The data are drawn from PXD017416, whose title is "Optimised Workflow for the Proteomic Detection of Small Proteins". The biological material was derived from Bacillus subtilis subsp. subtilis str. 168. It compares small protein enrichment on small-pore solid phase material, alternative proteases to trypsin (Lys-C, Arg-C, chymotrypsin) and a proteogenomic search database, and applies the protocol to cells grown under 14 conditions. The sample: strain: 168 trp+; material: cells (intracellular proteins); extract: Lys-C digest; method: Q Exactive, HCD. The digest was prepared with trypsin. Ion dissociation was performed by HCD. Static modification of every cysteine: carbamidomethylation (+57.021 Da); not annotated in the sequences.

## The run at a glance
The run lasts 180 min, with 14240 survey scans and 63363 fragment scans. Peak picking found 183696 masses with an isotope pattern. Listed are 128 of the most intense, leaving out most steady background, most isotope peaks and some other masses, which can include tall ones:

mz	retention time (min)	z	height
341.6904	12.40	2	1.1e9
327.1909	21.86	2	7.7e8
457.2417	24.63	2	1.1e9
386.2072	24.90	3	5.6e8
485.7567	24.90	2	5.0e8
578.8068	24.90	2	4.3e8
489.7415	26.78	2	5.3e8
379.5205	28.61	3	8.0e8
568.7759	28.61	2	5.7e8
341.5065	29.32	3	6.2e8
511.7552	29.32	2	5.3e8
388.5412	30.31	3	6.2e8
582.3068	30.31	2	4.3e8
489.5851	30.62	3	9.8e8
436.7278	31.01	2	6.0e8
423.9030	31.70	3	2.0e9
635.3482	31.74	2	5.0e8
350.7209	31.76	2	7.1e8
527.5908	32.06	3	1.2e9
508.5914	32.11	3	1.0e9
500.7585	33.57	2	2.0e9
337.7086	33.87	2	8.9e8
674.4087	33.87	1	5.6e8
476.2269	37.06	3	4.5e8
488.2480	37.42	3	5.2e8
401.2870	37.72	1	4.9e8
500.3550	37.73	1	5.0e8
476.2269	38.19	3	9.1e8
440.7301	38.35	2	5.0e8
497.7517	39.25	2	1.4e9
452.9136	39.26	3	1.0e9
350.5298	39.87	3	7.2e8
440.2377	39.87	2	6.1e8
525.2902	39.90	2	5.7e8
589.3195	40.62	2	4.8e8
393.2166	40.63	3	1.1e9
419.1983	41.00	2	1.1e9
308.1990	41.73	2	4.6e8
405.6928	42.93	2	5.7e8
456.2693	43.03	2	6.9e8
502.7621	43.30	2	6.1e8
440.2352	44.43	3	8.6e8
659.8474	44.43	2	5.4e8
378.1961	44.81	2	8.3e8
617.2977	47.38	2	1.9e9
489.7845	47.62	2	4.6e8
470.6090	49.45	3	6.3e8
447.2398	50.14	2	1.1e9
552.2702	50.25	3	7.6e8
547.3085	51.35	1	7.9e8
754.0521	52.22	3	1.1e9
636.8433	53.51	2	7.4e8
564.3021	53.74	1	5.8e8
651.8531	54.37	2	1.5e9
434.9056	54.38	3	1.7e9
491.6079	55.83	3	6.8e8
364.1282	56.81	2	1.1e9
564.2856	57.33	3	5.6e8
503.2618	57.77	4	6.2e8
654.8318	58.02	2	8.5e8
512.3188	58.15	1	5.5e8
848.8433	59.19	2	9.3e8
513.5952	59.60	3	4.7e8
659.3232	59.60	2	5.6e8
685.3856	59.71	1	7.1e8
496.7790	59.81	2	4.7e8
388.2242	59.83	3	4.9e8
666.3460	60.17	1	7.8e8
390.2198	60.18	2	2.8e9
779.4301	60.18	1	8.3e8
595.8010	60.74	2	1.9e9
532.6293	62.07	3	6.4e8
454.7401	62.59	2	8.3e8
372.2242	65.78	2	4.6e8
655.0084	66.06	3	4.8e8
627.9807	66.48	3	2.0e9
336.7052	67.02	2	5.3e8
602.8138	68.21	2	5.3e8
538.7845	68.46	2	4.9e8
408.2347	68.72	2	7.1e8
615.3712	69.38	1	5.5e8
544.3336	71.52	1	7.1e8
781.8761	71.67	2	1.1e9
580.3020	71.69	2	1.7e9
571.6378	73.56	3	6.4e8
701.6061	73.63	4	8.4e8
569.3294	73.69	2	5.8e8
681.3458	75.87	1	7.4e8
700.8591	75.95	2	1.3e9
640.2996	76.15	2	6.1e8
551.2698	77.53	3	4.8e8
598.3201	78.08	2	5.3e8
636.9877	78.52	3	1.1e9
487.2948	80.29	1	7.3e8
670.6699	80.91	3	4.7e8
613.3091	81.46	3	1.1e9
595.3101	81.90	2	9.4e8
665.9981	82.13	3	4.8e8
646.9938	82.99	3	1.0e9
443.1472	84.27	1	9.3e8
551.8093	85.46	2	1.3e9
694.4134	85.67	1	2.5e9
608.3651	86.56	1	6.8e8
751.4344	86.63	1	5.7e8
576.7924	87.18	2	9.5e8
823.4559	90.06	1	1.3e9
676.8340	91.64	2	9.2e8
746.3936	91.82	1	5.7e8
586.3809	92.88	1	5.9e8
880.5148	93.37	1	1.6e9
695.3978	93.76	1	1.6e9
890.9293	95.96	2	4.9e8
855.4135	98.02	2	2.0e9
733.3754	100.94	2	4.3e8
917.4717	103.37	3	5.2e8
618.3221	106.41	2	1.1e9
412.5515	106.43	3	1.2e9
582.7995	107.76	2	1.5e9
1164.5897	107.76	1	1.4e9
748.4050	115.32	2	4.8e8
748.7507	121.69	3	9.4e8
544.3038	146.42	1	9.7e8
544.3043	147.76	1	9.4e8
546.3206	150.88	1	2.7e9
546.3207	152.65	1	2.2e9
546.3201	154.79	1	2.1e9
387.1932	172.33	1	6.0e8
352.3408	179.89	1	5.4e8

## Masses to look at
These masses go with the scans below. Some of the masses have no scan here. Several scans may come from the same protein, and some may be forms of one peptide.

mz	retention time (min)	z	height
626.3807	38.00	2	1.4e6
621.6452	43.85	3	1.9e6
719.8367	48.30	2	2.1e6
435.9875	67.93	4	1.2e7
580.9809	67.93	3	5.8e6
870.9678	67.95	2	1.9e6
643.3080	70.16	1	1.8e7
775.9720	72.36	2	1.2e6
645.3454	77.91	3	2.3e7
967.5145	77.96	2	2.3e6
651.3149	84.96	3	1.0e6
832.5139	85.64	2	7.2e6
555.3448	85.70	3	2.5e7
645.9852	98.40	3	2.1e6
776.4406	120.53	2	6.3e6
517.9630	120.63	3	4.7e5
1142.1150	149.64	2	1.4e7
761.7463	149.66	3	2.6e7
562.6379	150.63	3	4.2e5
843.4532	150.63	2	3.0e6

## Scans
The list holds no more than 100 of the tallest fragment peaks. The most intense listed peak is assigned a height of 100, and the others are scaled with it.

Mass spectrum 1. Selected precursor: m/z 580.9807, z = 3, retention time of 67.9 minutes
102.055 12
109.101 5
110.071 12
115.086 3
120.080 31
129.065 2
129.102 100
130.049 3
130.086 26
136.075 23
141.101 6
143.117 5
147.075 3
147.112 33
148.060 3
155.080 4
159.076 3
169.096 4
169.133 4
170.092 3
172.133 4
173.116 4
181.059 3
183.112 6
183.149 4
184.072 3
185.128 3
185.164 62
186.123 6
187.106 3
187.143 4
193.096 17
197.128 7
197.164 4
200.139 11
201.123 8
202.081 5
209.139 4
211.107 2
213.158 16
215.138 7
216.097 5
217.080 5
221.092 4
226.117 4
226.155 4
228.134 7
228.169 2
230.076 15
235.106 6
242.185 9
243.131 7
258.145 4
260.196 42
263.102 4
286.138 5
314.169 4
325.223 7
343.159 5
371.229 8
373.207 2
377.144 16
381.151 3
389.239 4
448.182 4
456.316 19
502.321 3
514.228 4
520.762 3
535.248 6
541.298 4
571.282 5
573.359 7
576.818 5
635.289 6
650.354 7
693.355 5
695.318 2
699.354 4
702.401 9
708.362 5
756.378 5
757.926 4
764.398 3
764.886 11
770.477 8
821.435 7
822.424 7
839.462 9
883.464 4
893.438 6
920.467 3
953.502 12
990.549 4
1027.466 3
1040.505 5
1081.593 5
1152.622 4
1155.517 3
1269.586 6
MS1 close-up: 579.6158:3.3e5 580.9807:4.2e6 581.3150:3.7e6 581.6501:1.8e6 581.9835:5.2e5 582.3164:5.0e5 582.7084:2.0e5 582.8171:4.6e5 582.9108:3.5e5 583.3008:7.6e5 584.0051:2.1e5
Candidate sequences:
1. VLNDFAKNHEALEIK | 99%
From: Large ribosomal subunit protein uL10 (rplJ, P42923)
Marked peaks: immonium E = 102.055, immonium H = 110.071, immonium F = 120.080, y1-H2O = 129.102, y1-NH3 = 130.086, y1 = 147.112, a2 = 185.164, b2 = 213.158, y2-H2O = 242.185, y2 = 260.196, int. EAL = 314.169, int. LND = 343.159, y3-H2O = 371.229, int. NDF = 377.144, int. NHE = 381.151, y3 = 389.239, int. NDFA = 448.182, y4 = 502.321, y9++ = 541.298, b5-H2O = 571.282, y5 = 573.359, y10++ = 576.818, y11++ = 650.354, y12-NH3++ = 699.354, y6 = 702.401, y13-NH3++ = 756.378, y13++ = 764.886, y14++ = 821.435, y7-NH3 = 822.424, y7 = 839.462, y8 = 953.502, y9 = 1081.593, y10 = 1152.622

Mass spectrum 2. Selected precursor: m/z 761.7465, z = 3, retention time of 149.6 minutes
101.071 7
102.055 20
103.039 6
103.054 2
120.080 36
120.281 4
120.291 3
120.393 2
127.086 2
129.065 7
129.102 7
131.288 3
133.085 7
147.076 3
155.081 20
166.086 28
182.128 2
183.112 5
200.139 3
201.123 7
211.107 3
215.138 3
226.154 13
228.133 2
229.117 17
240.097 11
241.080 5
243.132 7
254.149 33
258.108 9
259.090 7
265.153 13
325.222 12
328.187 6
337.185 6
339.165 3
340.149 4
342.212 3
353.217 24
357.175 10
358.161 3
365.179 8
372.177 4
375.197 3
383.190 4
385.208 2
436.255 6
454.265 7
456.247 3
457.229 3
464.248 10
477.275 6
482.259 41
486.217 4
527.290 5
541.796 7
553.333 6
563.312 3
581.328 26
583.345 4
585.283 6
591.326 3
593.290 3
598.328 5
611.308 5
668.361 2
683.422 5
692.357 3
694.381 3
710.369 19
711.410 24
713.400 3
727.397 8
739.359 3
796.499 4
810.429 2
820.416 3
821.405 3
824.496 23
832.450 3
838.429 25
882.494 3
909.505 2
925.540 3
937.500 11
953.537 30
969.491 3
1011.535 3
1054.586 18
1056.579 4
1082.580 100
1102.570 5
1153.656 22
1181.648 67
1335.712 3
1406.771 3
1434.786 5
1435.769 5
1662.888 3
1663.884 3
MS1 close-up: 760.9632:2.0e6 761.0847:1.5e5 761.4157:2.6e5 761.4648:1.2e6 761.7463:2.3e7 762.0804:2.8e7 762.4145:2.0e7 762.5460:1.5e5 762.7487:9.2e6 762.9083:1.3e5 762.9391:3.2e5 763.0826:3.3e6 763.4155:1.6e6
Candidate sequences:
1. AGIERALLEEVPGVVEVEQVF | 98%
From: Putative nitrogen fixation protein YutI (yutI, O32119)
Marked peaks: a2 = 101.071, immonium E = 102.055, immonium F = 120.080, int. PG-CO = 127.086, b2 = 129.065, int. PG = 155.081, y1 = 166.086, int. QV-CO = 200.139, int. EV-CO = 201.123, int. EV-H2O = 211.107, int. IE-CO = 215.138, int. QV = 228.133, int. EV = 229.117, int. EQ-H2O = 240.097, int. EE-H2O = 241.080, int. IE = 243.132, int. VPG = 254.149, int. EQ = 258.108, int. EE = 259.090, y2 = 265.153, int. VVE = 328.187, int. VEQ-H2O = 339.165, int. EEV-H2O = 340.149, int. VPGV = 353.217, int. VEQ = 357.175, int. EEV = 358.161, int. LEE = 372.177, int. EVPG = 383.190, int. GVVE = 385.208, int. VEVE = 457.229, b9++ = 477.275, int. PGVVE = 482.259, int. EVEQ = 486.217, b5 = 527.290, b10++ = 541.796, int. PGVVEV = 581.328, b11++ = 591.326, b6 = 598.328, b13++ = 668.361, a7 = 683.422, b7-NH3 = 694.381, b7 = 711.410, a8 = 796.499, b8 = 824.496, a9 = 925.540, b18-NH3++ = 937.500, b9 = 953.537, a10 = 1054.586, b10 = 1082.580, y10 = 1102.570, a11 = 1153.656, b11 = 1181.648, b13 = 1335.712, b14 = 1434.786, b16 = 1662.888, b16 isotope = 1663.884

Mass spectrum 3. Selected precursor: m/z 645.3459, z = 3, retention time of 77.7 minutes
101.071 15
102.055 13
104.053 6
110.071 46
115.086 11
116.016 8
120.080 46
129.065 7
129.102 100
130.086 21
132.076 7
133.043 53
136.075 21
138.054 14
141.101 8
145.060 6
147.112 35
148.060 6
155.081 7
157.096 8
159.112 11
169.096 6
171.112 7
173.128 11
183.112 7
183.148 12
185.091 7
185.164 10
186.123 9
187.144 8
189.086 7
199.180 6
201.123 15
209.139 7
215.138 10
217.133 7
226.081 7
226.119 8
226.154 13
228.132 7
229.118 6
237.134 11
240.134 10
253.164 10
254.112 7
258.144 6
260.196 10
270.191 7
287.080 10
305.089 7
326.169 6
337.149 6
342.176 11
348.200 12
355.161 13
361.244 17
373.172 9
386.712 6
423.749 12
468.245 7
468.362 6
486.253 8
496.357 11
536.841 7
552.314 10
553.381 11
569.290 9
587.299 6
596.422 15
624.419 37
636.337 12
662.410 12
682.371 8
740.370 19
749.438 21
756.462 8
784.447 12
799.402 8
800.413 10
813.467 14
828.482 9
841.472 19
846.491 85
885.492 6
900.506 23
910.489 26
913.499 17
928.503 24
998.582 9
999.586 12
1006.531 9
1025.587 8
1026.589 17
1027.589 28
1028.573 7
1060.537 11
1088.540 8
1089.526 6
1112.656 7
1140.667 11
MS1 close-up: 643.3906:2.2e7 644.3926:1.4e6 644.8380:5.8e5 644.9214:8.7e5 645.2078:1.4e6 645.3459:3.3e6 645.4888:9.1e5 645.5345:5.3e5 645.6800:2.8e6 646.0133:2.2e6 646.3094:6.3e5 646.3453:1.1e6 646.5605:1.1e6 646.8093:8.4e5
Candidate sequences:
1. LRLLGACGSCPSSTITLK | 99%
From: Putative nitrogen fixation protein YutI (yutI, O32119)
Marked peaks: y1-H2O = 129.102, y1-NH3 = 130.086, immonium C(cam) = 133.043, y1 = 147.112, b2-NH3 = 253.164, y2 = 260.196, b2 = 270.191, int. CGS-H2O = 287.080, int. CGS = 305.089, y3 = 361.244, int. PSST = 373.172, y8++ = 423.749, a4 = 468.362, int. PSSTI = 486.253, b4 = 496.357, b5 = 553.381, int. PSSTIT = 587.299, a6 = 596.422, b6 = 624.419, y6 = 662.410, y7 = 749.438, b7 = 784.447, y8-H2O = 828.482, b8 = 841.472, y8 = 846.491, a9 = 900.506, b9-H2O = 910.489, b9 = 928.503, y9 = 1006.531, a10 = 1060.537, b10 = 1088.540

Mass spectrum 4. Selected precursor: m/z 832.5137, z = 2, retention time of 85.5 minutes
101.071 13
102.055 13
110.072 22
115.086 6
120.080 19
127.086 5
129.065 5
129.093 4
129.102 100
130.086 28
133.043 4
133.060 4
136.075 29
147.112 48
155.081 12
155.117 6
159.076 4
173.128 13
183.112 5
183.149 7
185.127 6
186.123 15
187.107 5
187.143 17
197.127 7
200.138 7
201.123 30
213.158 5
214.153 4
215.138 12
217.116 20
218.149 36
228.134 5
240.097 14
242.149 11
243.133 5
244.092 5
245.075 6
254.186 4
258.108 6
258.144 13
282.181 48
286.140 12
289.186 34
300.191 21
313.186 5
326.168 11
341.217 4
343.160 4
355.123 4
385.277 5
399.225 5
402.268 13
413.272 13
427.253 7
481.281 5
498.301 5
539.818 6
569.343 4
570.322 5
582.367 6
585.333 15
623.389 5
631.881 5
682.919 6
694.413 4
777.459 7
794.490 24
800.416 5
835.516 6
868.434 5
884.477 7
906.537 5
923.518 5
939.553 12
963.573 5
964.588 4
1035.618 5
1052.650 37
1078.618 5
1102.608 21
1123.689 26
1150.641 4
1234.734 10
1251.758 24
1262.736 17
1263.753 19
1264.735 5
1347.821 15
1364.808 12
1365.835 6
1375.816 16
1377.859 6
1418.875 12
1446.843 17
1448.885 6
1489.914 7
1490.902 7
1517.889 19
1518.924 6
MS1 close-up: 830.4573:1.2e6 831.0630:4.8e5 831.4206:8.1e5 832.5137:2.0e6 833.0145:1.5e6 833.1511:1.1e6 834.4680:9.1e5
Candidate sequences:
1. LSVLQAPVRNLALAAK | 99%
From: Large ribosomal subunit protein uL10 (rplJ, P42923)
Marked peaks: immonium Q = 101.071, y1-H2O = 129.102, y1-NH3 = 130.086, y1 = 147.112, a2 = 173.128, b2-H2O = 183.112, y2-H2O = 200.138, b2 = 201.123, y2 = 218.149, b3-H2O = 282.181, y3 = 289.186, b3 = 300.191, int. LQA = 313.186, int. VLQ = 341.217, a4 = 385.277, y4 = 402.268, b4 = 413.272, b10++ = 539.818, b12++ = 631.881, y13++ = 682.919, b9 = 964.588, y10-NH3 = 1035.618, y10 = 1052.650, b10 = 1078.618, y11 = 1123.689, y12-NH3 = 1234.734, y12 = 1251.758, b12 = 1262.736, y13-NH3 = 1347.821, b13 = 1375.816, a15 = 1489.914, b15 = 1517.889

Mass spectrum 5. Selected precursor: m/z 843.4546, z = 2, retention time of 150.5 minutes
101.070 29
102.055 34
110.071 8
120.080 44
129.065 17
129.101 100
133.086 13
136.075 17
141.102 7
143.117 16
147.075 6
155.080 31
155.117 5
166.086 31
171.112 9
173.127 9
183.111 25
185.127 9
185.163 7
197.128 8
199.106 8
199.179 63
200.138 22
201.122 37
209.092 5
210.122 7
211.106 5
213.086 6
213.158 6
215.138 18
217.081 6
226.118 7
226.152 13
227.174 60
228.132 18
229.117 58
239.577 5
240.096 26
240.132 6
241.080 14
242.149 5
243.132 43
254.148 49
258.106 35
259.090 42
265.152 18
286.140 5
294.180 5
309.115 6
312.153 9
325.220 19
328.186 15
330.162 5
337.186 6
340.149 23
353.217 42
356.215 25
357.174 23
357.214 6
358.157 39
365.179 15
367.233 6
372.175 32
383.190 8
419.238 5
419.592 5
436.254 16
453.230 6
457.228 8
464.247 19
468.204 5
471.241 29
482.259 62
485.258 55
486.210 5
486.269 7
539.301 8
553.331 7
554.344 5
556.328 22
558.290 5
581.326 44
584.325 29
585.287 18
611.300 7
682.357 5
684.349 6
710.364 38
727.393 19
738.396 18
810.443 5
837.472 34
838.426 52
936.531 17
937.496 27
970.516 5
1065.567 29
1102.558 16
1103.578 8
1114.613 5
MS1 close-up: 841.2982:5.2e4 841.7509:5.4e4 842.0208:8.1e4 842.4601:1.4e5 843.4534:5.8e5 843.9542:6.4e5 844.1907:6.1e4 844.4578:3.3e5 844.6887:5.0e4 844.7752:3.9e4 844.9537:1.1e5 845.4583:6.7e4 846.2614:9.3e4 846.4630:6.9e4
Compared with scan 2, the neutral mass is about 597.32 Da lighter. Recurring here: scan 2's y1, y2 and y10. Shifted by that mass: scan 2's b8 to 227.174 (b2 here), b9 to 356.215 (b3 here), b10 to 485.258 (b4 here), b11 to 584.325 (b5 here), b13 to 738.396 (b7 here).
Candidate sequences:
1. LLEEVPGVVEVEQVF | 99%
From: Putative nitrogen fixation protein YutI (yutI, O32119)
Marked peaks: immonium Q = 101.070, immonium E = 102.055, immonium F = 120.080, y1 = 166.086, a2 = 199.179, b2 = 227.174, int. VPG = 254.148, y2 = 265.152, int. VVE = 328.186, int. EEV-H2O = 340.149, int. VPGV = 353.217, b3 = 356.215, int. VEQ = 357.174, int. EEV = 358.157, int. LEE = 372.175, int. EVPG = 383.190, int. VEVE = 457.228, int. LEEV = 471.241, int. PGVVE = 482.259, b4 = 485.258, a5 = 556.328, int. PGVVEV = 581.326, b5 = 584.325, b7 = 738.396, b8 = 837.472, b9 = 936.531, b10 = 1065.567, y10 = 1102.558

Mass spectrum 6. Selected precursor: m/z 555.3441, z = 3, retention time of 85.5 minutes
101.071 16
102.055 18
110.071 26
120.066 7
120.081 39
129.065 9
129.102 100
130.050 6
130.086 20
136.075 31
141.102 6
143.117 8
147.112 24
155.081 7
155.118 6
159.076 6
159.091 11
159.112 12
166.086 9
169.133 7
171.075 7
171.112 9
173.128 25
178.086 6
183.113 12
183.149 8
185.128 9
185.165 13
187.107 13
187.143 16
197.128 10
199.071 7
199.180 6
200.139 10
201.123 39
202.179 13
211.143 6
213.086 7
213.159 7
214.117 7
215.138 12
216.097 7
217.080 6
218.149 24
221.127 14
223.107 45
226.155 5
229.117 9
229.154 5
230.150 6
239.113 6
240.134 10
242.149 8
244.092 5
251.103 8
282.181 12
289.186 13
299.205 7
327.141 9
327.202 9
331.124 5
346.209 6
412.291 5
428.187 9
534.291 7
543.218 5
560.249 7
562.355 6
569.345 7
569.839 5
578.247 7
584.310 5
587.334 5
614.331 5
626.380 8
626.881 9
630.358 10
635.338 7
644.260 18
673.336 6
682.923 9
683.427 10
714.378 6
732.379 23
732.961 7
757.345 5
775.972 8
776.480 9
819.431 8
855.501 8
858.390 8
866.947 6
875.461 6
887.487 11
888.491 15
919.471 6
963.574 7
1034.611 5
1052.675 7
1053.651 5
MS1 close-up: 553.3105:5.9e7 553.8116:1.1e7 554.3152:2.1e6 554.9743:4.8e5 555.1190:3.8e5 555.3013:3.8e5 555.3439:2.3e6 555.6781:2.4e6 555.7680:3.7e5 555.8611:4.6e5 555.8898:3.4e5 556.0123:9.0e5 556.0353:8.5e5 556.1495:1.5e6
Same neutral mass as scan 4, in a different charge state and at about the same time. The peaks in common include that scan's b2, y1, y2, y3 and y13++.
Candidate sequences:
1. LSVLQAPVRNLALAAK | 99%
From: Large ribosomal subunit protein uL10 (rplJ, P42923)
Marked peaks: immonium Q = 101.071, y1-H2O = 129.102, y1-NH3 = 130.086, y1 = 147.112, a2 = 173.128, b2-H2O = 183.113, y2-H2O = 200.139, b2 = 201.123, y2 = 218.149, b3-H2O = 282.181, y3 = 289.186, y11++ = 562.355, y12++ = 626.380, y12++ isotope = 626.881, y13++ = 682.923, y13++ isotope = 683.427, y15++ = 775.972, y15++ isotope = 776.480

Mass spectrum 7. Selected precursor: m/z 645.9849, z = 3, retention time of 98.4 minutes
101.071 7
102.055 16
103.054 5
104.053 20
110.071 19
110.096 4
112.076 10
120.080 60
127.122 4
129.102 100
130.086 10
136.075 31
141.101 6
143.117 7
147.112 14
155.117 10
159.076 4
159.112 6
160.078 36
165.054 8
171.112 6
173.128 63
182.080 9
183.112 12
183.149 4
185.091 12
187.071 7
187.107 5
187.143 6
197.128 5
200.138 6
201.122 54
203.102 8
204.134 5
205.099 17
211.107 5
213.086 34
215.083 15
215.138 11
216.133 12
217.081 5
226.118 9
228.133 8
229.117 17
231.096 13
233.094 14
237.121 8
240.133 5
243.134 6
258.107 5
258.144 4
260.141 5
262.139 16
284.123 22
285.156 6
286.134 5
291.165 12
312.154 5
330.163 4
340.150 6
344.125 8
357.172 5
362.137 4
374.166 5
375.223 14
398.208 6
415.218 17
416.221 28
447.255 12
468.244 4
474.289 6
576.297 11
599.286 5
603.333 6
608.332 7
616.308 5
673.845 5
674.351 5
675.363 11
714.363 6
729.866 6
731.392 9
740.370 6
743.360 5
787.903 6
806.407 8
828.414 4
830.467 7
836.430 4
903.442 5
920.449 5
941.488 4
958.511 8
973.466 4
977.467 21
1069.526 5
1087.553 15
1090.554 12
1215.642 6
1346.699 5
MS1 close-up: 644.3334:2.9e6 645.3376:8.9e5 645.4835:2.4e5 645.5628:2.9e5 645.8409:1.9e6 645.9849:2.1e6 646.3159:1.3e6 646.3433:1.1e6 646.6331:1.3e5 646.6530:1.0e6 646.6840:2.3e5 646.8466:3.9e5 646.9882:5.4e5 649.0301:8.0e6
Candidate sequences:
1. MTEVEMKEQVQEVLDK | 99%
From: Putative nitrogen fixation protein YutI (yutI, O32119)
Marked peaks: immonium Q = 101.071, immonium E = 102.055, immonium M = 104.053, y1-H2O = 129.102, y1-NH3 = 130.086, y1 = 147.112, a2 = 205.099, b2-H2O = 215.083, b2 = 233.094, y2 = 262.139, b3-H2O = 344.125, b3 = 362.137, y3 = 375.223, y4 = 474.289, y5 = 603.333, y10++ = 608.332, y11++ = 673.845, y11++ isotope = 674.351, y6-NH3 = 714.363, y12-NH3++ = 729.866, y6 = 731.392, y13++ = 787.903, y7 = 830.467, y8-NH3 = 941.488, y8 = 958.511, y9 = 1087.553, y10 = 1215.642, y11 = 1346.699

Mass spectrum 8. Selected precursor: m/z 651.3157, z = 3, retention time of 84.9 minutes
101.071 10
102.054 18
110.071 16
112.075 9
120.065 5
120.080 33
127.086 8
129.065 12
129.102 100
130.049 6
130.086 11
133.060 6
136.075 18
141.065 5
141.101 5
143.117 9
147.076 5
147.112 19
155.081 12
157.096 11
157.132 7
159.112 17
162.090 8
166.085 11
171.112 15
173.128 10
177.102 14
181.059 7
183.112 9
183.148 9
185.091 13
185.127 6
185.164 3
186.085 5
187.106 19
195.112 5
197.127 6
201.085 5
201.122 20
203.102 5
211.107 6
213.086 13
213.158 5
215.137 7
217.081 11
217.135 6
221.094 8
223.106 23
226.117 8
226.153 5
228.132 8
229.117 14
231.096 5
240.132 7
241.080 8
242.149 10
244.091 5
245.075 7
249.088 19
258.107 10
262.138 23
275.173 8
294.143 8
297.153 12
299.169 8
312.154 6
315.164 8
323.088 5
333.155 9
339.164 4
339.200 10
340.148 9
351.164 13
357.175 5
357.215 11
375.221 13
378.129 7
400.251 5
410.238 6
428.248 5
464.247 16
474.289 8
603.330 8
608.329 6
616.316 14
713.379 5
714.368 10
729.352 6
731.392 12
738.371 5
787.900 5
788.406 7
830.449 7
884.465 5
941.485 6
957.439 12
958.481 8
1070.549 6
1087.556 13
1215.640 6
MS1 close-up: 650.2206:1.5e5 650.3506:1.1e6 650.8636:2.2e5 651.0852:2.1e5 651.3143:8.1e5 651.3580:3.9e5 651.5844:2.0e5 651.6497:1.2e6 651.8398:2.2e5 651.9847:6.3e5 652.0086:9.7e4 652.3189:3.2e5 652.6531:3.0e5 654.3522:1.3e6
Compared with scan 7, the neutral mass is about 15.99 Da heavier. The peaks in common include that scan's y4, y5, y6, y7, y9, y10, y10++ and y13++. Shifted by that mass: scan 7's b2 to 249.088, b3 to 378.129.
Candidate sequences:
1. M[Oxidation]TEVEMKEQVQEVLDK | 99%
From: Putative nitrogen fixation protein YutI (yutI, O32119)
Marked peaks: immonium Q = 101.071, immonium E = 102.054, y1-H2O = 129.102, y1-NH3 = 130.086, y1 = 147.112, b2-CH4SO = 185.091, a2 = 221.094, b2 = 249.088, y2 = 262.138, int. EQV-H2O = 339.164, int. EQV = 357.175, y3-H2O = 357.215, y3 = 375.221, b3 = 378.129, y4 = 474.289, y5 = 603.330, y10++ = 608.329, y6-H2O = 713.379, y6-NH3 = 714.368, y6 = 731.392, y12++ = 738.371, y13++ = 787.900, y13++ isotope = 788.406, y7 = 830.449, y8-NH3 = 941.485, y9 = 1087.556, y10 = 1215.640

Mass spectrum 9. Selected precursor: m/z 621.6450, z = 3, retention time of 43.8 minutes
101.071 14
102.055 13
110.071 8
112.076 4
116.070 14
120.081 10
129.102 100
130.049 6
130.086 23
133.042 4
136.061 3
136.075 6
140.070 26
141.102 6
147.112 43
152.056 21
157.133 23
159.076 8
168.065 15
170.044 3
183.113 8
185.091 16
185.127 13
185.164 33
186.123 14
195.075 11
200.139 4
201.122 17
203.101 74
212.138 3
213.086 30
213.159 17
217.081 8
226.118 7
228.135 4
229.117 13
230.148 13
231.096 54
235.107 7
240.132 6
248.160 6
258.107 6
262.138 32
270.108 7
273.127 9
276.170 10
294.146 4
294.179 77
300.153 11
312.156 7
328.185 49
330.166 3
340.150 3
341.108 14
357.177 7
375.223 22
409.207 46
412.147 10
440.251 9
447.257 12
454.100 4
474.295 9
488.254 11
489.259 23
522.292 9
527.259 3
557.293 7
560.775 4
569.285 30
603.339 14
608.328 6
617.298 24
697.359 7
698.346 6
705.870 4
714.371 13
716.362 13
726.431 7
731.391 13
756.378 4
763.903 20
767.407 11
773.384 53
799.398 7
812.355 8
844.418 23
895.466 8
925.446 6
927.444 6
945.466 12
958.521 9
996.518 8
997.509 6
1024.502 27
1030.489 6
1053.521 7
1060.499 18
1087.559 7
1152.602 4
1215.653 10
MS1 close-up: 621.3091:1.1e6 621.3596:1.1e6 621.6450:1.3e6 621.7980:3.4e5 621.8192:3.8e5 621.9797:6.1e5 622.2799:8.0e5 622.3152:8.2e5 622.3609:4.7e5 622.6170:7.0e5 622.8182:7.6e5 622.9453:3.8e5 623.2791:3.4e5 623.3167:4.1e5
Compared with scan 8, the neutral mass is about 89.01 Da lighter. Shared peaks include scan 8's y1, y2, y3, y4, y5, y6 and y9.
Candidate sequences:
1. TEVEM[Oxidation]K[Acetyl]EQVQEVLDK | 85%
2. none of these | 15%
From: Putative nitrogen fixation protein YutI (yutI, O32119)
Marked peaks: immonium Q = 101.071, immonium E = 102.055, y1-H2O = 129.102, y1-NH3 = 130.086, y1 = 147.112, a2 = 203.101, b2-H2O = 213.086, b2 = 231.096, y2 = 262.138, b3-H2O = 312.156, int. VLD = 328.185, b3 = 330.166, int. EQV = 357.177, y3 = 375.223, y4 = 474.295, y5 = 603.339, y6-NH3 = 714.371, y6 = 731.391, y8 = 958.521, y9 = 1087.559

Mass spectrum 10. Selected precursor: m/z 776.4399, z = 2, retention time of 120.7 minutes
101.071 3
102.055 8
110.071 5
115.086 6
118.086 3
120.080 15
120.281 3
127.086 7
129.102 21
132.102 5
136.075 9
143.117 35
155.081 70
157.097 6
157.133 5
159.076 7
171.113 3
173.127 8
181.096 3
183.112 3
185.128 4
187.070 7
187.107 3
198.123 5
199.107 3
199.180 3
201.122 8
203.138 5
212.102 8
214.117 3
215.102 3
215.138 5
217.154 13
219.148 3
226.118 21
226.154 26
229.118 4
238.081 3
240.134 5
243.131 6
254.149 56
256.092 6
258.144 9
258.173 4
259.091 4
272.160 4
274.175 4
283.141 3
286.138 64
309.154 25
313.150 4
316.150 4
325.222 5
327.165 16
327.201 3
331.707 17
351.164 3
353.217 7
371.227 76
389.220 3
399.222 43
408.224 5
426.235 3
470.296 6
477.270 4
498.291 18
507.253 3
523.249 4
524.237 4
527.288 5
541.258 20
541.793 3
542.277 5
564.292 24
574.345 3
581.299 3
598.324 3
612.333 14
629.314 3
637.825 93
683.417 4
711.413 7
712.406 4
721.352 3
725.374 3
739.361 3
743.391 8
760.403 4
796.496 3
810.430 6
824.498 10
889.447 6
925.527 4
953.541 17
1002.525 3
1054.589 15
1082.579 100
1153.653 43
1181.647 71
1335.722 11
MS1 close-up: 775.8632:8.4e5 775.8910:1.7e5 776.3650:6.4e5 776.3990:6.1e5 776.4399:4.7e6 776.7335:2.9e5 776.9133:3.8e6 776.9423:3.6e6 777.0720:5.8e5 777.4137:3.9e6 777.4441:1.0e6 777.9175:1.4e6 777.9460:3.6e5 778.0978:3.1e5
Relative to scan 2, this peptide measures about 731.35 Da lighter. Shared peaks include scan 2's b7, b8, b9, b9++, b10, b10++, b11 and b13. Shifted by that mass: scan 2's y10 to 371.227 (y4 here).
Candidate sequences:
1. AGIERALLEEVPGVV | 99%
From: Putative nitrogen fixation protein YutI (yutI, O32119)
Marked peaks: a2 = 101.071, immonium E = 102.055, y1 = 118.086, y2 = 217.154, int. VPG = 254.149, y3 = 274.175, y4-H2O = 353.217, y4 = 371.227, y5 = 470.296, b9++ = 477.270, b5 = 527.288, b10++ = 541.793, b6-NH3 = 581.299, b6 = 598.324, a7 = 683.417, b7 = 711.413, y13++ = 712.406, a8 = 796.496, b8 = 824.498, b9 = 953.541, a10 = 1054.589, b10 = 1082.579, a11 = 1153.653, b11 = 1181.647, b13 = 1335.722

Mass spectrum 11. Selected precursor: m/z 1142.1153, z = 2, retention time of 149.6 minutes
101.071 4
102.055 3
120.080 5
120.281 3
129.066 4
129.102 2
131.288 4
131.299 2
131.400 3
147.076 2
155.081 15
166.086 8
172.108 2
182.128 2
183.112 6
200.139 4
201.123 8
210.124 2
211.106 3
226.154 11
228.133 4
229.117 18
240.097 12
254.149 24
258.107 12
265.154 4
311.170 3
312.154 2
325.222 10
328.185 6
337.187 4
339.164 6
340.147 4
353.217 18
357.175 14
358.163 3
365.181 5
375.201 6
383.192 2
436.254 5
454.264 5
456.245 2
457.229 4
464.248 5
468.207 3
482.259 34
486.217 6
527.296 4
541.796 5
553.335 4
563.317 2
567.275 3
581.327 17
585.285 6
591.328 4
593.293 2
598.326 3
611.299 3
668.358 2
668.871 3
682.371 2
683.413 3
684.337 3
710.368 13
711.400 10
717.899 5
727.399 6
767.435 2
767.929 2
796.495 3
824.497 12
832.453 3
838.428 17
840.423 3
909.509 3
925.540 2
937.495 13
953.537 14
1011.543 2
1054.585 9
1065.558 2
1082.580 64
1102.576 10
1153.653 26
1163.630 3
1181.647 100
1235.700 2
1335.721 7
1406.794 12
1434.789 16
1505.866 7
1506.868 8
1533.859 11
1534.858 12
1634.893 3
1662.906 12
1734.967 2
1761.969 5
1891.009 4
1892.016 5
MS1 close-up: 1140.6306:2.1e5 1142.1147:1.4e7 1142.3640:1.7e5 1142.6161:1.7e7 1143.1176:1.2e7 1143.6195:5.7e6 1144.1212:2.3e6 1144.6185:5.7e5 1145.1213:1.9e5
The same neutral mass as scan 2, in a different charge state and at about the same time. The peaks in common include scan 2's b11++, b13, b13++, b14, b16, y1, y2 and y10.
Candidate sequences:
1. AGIERALLEEVPGVVEVEQVF | 99%
From: Putative nitrogen fixation protein YutI (yutI, O32119)
Marked peaks: a2 = 101.071, immonium E = 102.055, immonium F = 120.080, b2 = 129.066, y1 = 166.086, int. VPG = 254.149, y2 = 265.154, int. VVE = 328.185, int. VEQ-H2O = 339.164, int. VPGV = 353.217, int. VEQ = 357.175, y3-H2O = 375.201, int. EVPG = 383.192, int. VEQV = 456.245, int. VEVE = 457.229, int. PGVVE = 482.259, int. EVEQ = 486.217, b5 = 527.296, b10++ = 541.796, int. PGVVEV = 581.327, b11++ = 591.328, b6 = 598.326, b13++ = 668.358, b14++ = 717.899, b15++ = 767.435, b15++ isotope = 767.929, b8 = 824.497, a9 = 925.540, b18-NH3++ = 937.495, b9 = 953.537, a10 = 1054.585, b10-NH3 = 1065.558, b10 = 1082.580, y10 = 1102.576, a11 = 1153.653, b11-H2O = 1163.630, b11 = 1181.647, b13 = 1335.721, a14 = 1406.794, b14 = 1434.789, a15 = 1505.866, a15 isotope = 1506.868, b15 = 1533.859, b15 isotope = 1534.858, b16 = 1662.906, b17 = 1761.969, b18 = 1891.009, b18 isotope = 1892.016

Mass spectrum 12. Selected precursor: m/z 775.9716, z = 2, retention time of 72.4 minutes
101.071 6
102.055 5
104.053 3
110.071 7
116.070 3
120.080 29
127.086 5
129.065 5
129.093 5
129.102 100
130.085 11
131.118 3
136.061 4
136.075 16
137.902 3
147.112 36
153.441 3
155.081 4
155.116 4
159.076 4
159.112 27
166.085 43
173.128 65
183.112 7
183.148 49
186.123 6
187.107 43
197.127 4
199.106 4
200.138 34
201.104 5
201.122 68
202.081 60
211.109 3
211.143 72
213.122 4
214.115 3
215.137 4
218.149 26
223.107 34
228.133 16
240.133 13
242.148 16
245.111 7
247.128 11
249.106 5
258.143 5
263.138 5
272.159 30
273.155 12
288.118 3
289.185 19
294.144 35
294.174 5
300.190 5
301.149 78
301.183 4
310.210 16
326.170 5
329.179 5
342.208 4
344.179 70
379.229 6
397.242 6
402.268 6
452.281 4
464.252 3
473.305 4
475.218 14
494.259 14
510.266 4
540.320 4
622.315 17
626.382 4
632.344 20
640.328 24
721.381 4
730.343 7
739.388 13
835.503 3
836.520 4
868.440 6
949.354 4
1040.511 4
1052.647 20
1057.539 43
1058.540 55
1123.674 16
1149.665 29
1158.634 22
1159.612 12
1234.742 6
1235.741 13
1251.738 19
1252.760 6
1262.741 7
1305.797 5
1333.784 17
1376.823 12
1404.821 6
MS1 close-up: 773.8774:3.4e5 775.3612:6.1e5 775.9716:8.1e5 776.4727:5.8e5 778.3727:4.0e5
Compared with scan 6, the neutral mass is about 113.08 Da lighter. The peaks in common include scan 6's y1, y2, y3 and y12++.
Candidate sequences:
1. SVLQAPVRNLALAAK | 99%
From: Large ribosomal subunit protein uL10 (rplJ, P42923)
Marked peaks: immonium Q = 101.071, y1-H2O = 129.102, y1-NH3 = 130.085, y1 = 147.112, a2 = 159.112, b2 = 187.107, y2-H2O = 200.138, y2-NH3 = 201.122, y2 = 218.149, y3-NH3 = 272.159, y3 = 289.185, b3 = 300.190, y7-NH3++ = 342.208, y4 = 402.268, y5 = 473.305, y12++ = 626.382, y10 = 1052.647, b11 = 1149.665, y12 = 1251.738, b12 = 1262.741, a13 = 1305.797, b13 = 1333.784, a14 = 1376.823, b14 = 1404.821

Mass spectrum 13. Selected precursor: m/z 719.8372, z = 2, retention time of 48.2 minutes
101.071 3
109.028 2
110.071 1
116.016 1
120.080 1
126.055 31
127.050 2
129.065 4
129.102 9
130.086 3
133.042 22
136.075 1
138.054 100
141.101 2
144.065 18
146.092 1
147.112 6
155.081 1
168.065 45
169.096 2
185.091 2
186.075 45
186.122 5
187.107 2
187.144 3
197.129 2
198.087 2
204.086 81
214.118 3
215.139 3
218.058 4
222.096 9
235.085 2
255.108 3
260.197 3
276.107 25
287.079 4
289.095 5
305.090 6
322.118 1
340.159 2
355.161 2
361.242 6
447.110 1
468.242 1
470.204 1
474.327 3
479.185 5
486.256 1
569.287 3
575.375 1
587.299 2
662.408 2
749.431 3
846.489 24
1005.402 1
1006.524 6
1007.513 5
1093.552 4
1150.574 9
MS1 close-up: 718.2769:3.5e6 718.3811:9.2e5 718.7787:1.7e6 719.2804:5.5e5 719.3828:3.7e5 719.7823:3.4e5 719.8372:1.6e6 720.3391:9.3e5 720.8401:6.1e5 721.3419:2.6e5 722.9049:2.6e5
Compared with scan 3, this peptide measures about 495.36 Da lighter. The peaks in common include that scan's y1, y2, y3, y6, y7, y8 and y9. Moved by the same mass: that scan's b6 to 129.065 (b2 here), b7 to 289.095 (b3 here).
Candidate sequences:
1. GACGSCPSSTITLK | 90%
From: Putative nitrogen fixation protein YutI (yutI, O32119)
Marked peaks: a2 = 101.071, b2 = 129.065, y1-H2O = 129.102, y1-NH3 = 130.086, immonium C(cam) = 133.042, y1 = 147.112, y2 = 260.197, b3 = 289.095, y3 = 361.242, y4 = 474.327, y5 = 575.375, y6 = 662.408, y7 = 749.431, y8 = 846.489, y9 = 1006.524, y10 = 1093.552, y11 = 1150.574

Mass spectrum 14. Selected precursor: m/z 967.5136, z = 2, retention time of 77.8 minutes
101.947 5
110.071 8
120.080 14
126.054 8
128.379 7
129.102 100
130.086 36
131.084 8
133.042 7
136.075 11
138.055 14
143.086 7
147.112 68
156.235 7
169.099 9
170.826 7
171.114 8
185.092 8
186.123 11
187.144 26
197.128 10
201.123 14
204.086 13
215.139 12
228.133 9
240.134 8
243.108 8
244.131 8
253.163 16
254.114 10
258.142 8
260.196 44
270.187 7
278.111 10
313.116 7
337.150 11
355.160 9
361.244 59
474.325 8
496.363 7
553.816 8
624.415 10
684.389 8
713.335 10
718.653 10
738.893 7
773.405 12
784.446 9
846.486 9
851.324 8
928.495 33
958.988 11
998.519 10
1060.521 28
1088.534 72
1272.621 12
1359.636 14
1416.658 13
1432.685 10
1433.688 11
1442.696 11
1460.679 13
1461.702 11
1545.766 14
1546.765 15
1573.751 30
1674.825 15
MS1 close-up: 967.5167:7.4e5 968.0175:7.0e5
The same neutral mass as scan 3, at another charge and at about the same time. Shared peaks include that scan's b6, b7, b9, b10, y1, y2, y3 and y8.
Candidate sequences:
1. LRLLGACGSCPSSTITLK | 99%
From: Putative nitrogen fixation protein YutI (yutI, O32119)
Marked peaks: y1-H2O = 129.102, y1-NH3 = 130.086, immonium C(cam) = 133.042, y1 = 147.112, int. PS = 185.092, int. TI-CO = 187.144, int. TI-H2O = 197.128, int. TI = 215.139, b2-NH3 = 253.163, y2 = 260.196, b2 = 270.187, y3 = 361.244, y4 = 474.325, b4 = 496.363, b6 = 624.415, b7 = 784.446, y8 = 846.486, b9 = 928.495, p-NH3++ = 958.988, b10 = 1088.534, b12 = 1272.621, b13 = 1359.636, b14-H2O = 1442.696, b14 = 1460.679, b15 = 1573.751, b16 = 1674.825

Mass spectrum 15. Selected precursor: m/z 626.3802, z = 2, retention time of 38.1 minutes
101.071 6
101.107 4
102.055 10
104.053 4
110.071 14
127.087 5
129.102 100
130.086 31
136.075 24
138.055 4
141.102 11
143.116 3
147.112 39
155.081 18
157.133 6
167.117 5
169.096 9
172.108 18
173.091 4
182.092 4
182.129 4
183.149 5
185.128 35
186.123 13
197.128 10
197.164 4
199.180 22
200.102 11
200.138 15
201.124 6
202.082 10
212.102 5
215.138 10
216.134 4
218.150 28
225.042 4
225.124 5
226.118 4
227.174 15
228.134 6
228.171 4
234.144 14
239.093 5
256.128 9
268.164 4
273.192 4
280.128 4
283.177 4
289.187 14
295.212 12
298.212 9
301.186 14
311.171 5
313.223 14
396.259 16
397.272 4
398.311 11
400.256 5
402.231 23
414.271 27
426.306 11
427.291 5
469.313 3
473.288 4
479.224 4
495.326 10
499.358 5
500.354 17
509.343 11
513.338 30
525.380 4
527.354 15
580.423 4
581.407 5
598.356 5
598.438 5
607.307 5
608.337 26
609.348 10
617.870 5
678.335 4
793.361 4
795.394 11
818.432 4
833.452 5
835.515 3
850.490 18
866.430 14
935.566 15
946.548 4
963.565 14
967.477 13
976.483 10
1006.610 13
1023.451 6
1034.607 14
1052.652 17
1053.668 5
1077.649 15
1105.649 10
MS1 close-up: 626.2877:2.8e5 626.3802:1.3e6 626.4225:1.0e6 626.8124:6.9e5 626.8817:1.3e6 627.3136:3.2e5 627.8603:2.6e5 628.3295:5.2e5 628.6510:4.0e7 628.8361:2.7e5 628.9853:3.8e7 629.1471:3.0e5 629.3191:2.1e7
Against scan 12, this peptide measures about 299.18 Da lighter. Recurring here: that scan's y1, y2, y3 and y10. Shifted by that mass: scan 12's b11 to 850.490 (b8 here), b12 to 963.565 (b9 here), b13 to 1034.607 (b10 here), b14 to 1105.649 (b11 here).
Candidate sequences:
1. QAPVRNLALAAK | 75%
2. none of these | 25%
From: Large ribosomal subunit protein uL10 (rplJ, P42923), if the peptide is right
Marked peaks: a1 = 101.071, immonium K = 101.107, y1-H2O = 129.102, y1-NH3 = 130.086, y1 = 147.112, a2 = 172.108, b2-H2O = 182.092, b2 = 200.102, y2-H2O = 200.138, y2-NH3 = 201.124, y2 = 218.150, int. APV = 268.164, b3-NH3 = 280.128, y3 = 289.187, int. LAL = 298.212, b9-H2O++ = 473.288, p-NH3++ = 617.870, b8 = 850.490, b9-NH3 = 946.548, b9 = 963.565, a10 = 1006.610, b10 = 1034.607, y10 = 1052.652, a11 = 1077.649, b11 = 1105.649

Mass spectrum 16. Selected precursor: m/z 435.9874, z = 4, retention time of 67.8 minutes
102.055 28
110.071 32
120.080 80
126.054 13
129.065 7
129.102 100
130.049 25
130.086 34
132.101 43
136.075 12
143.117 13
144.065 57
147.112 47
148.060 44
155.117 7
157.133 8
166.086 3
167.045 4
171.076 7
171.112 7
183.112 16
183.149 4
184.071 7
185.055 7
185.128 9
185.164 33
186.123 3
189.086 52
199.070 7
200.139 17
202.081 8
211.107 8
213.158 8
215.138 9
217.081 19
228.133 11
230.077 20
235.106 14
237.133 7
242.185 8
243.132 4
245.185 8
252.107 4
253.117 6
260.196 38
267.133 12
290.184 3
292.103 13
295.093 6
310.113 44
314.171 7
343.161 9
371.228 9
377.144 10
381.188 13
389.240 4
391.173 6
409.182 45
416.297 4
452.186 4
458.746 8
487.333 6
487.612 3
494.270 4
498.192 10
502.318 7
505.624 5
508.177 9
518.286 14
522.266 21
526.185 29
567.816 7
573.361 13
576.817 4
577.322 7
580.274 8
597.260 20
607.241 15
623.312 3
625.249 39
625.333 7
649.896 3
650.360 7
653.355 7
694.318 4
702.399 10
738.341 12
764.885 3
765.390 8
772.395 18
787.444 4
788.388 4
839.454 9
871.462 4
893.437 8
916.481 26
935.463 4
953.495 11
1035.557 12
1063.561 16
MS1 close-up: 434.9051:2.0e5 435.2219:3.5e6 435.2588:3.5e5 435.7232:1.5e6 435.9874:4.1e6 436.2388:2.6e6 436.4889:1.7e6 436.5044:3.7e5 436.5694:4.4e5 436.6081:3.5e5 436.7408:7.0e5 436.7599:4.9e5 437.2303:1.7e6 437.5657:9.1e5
The same neutral mass as scan 1, at another charge and at about the same time. Shared peaks include that scan's y4, y5, y6, y7, y8, y10++, y11++ and y13++.
Candidate sequences:
1. VLNDFAKNHEALEIK | 99%
From: Large ribosomal subunit protein uL10 (rplJ, P42923)
Marked peaks: immonium E = 102.055, immonium H = 110.071, immonium F = 120.080, y1-H2O = 129.102, y1-NH3 = 130.086, y1 = 147.112, a2 = 185.164, b2 = 213.158, y2-H2O = 242.185, y2 = 260.196, int. EAL = 314.171, int. LND = 343.161, y3-H2O = 371.228, int. NDF = 377.144, y3 = 389.240, int. NHEA = 452.186, y4 = 502.318, y10-H2O++ = 567.816, y5 = 573.361, y10++ = 576.817, y11++ = 650.360, y6 = 702.399, y13++ = 764.885, y7 = 839.454, y8 = 953.495

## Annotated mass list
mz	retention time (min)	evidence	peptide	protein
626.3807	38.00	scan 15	QAPVRNLALAAK (uncertain)	rplJ, if the peptide is right
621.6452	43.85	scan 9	TEVEM[Oxidation]K[Acetyl]EQVQEVLDK	yutI
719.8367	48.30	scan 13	GACGSCPSSTITLK	yutI
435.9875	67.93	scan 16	VLNDFAKNHEALEIK	rplJ
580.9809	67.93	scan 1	VLNDFAKNHEALEIK	rplJ
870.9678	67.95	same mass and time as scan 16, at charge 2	VLNDFAKNHEALEIK	rplJ
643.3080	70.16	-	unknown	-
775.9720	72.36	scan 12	SVLQAPVRNLALAAK	rplJ
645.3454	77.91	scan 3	LRLLGACGSCPSSTITLK	yutI
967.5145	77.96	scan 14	LRLLGACGSCPSSTITLK	yutI
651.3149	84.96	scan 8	M[Oxidation]TEVEMKEQVQEVLDK	yutI
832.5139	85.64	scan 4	LSVLQAPVRNLALAAK	rplJ
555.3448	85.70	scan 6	LSVLQAPVRNLALAAK	rplJ
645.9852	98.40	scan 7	MTEVEMKEQVQEVLDK	yutI
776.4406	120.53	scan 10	AGIERALLEEVPGVV	yutI
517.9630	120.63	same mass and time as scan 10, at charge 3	AGIERALLEEVPGVV	yutI
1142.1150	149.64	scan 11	AGIERALLEEVPGVVEVEQVF	yutI
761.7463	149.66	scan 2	AGIERALLEEVPGVVEVEQVF	yutI
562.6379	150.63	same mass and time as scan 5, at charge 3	LLEEVPGVVEVEQVF	yutI
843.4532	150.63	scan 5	LLEEVPGVVEVEQVF	yutI

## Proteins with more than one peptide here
- Scans 1, 4, 6, 12 and 16: 3 peptides of Large ribosomal subunit protein uL10 (rplJ, P42923). These scans cover residues 95-109 and 140-155 of its 166 residues. Scan 15 may belong here too.
- Scans 2, 3, 5, 7, 8, 9, 10, 11, 13 and 14: 7 peptides of Putative nitrogen fixation protein YutI (yutI, O32119). These scans cover residues 34-49 and 73-111 of its 111 residues.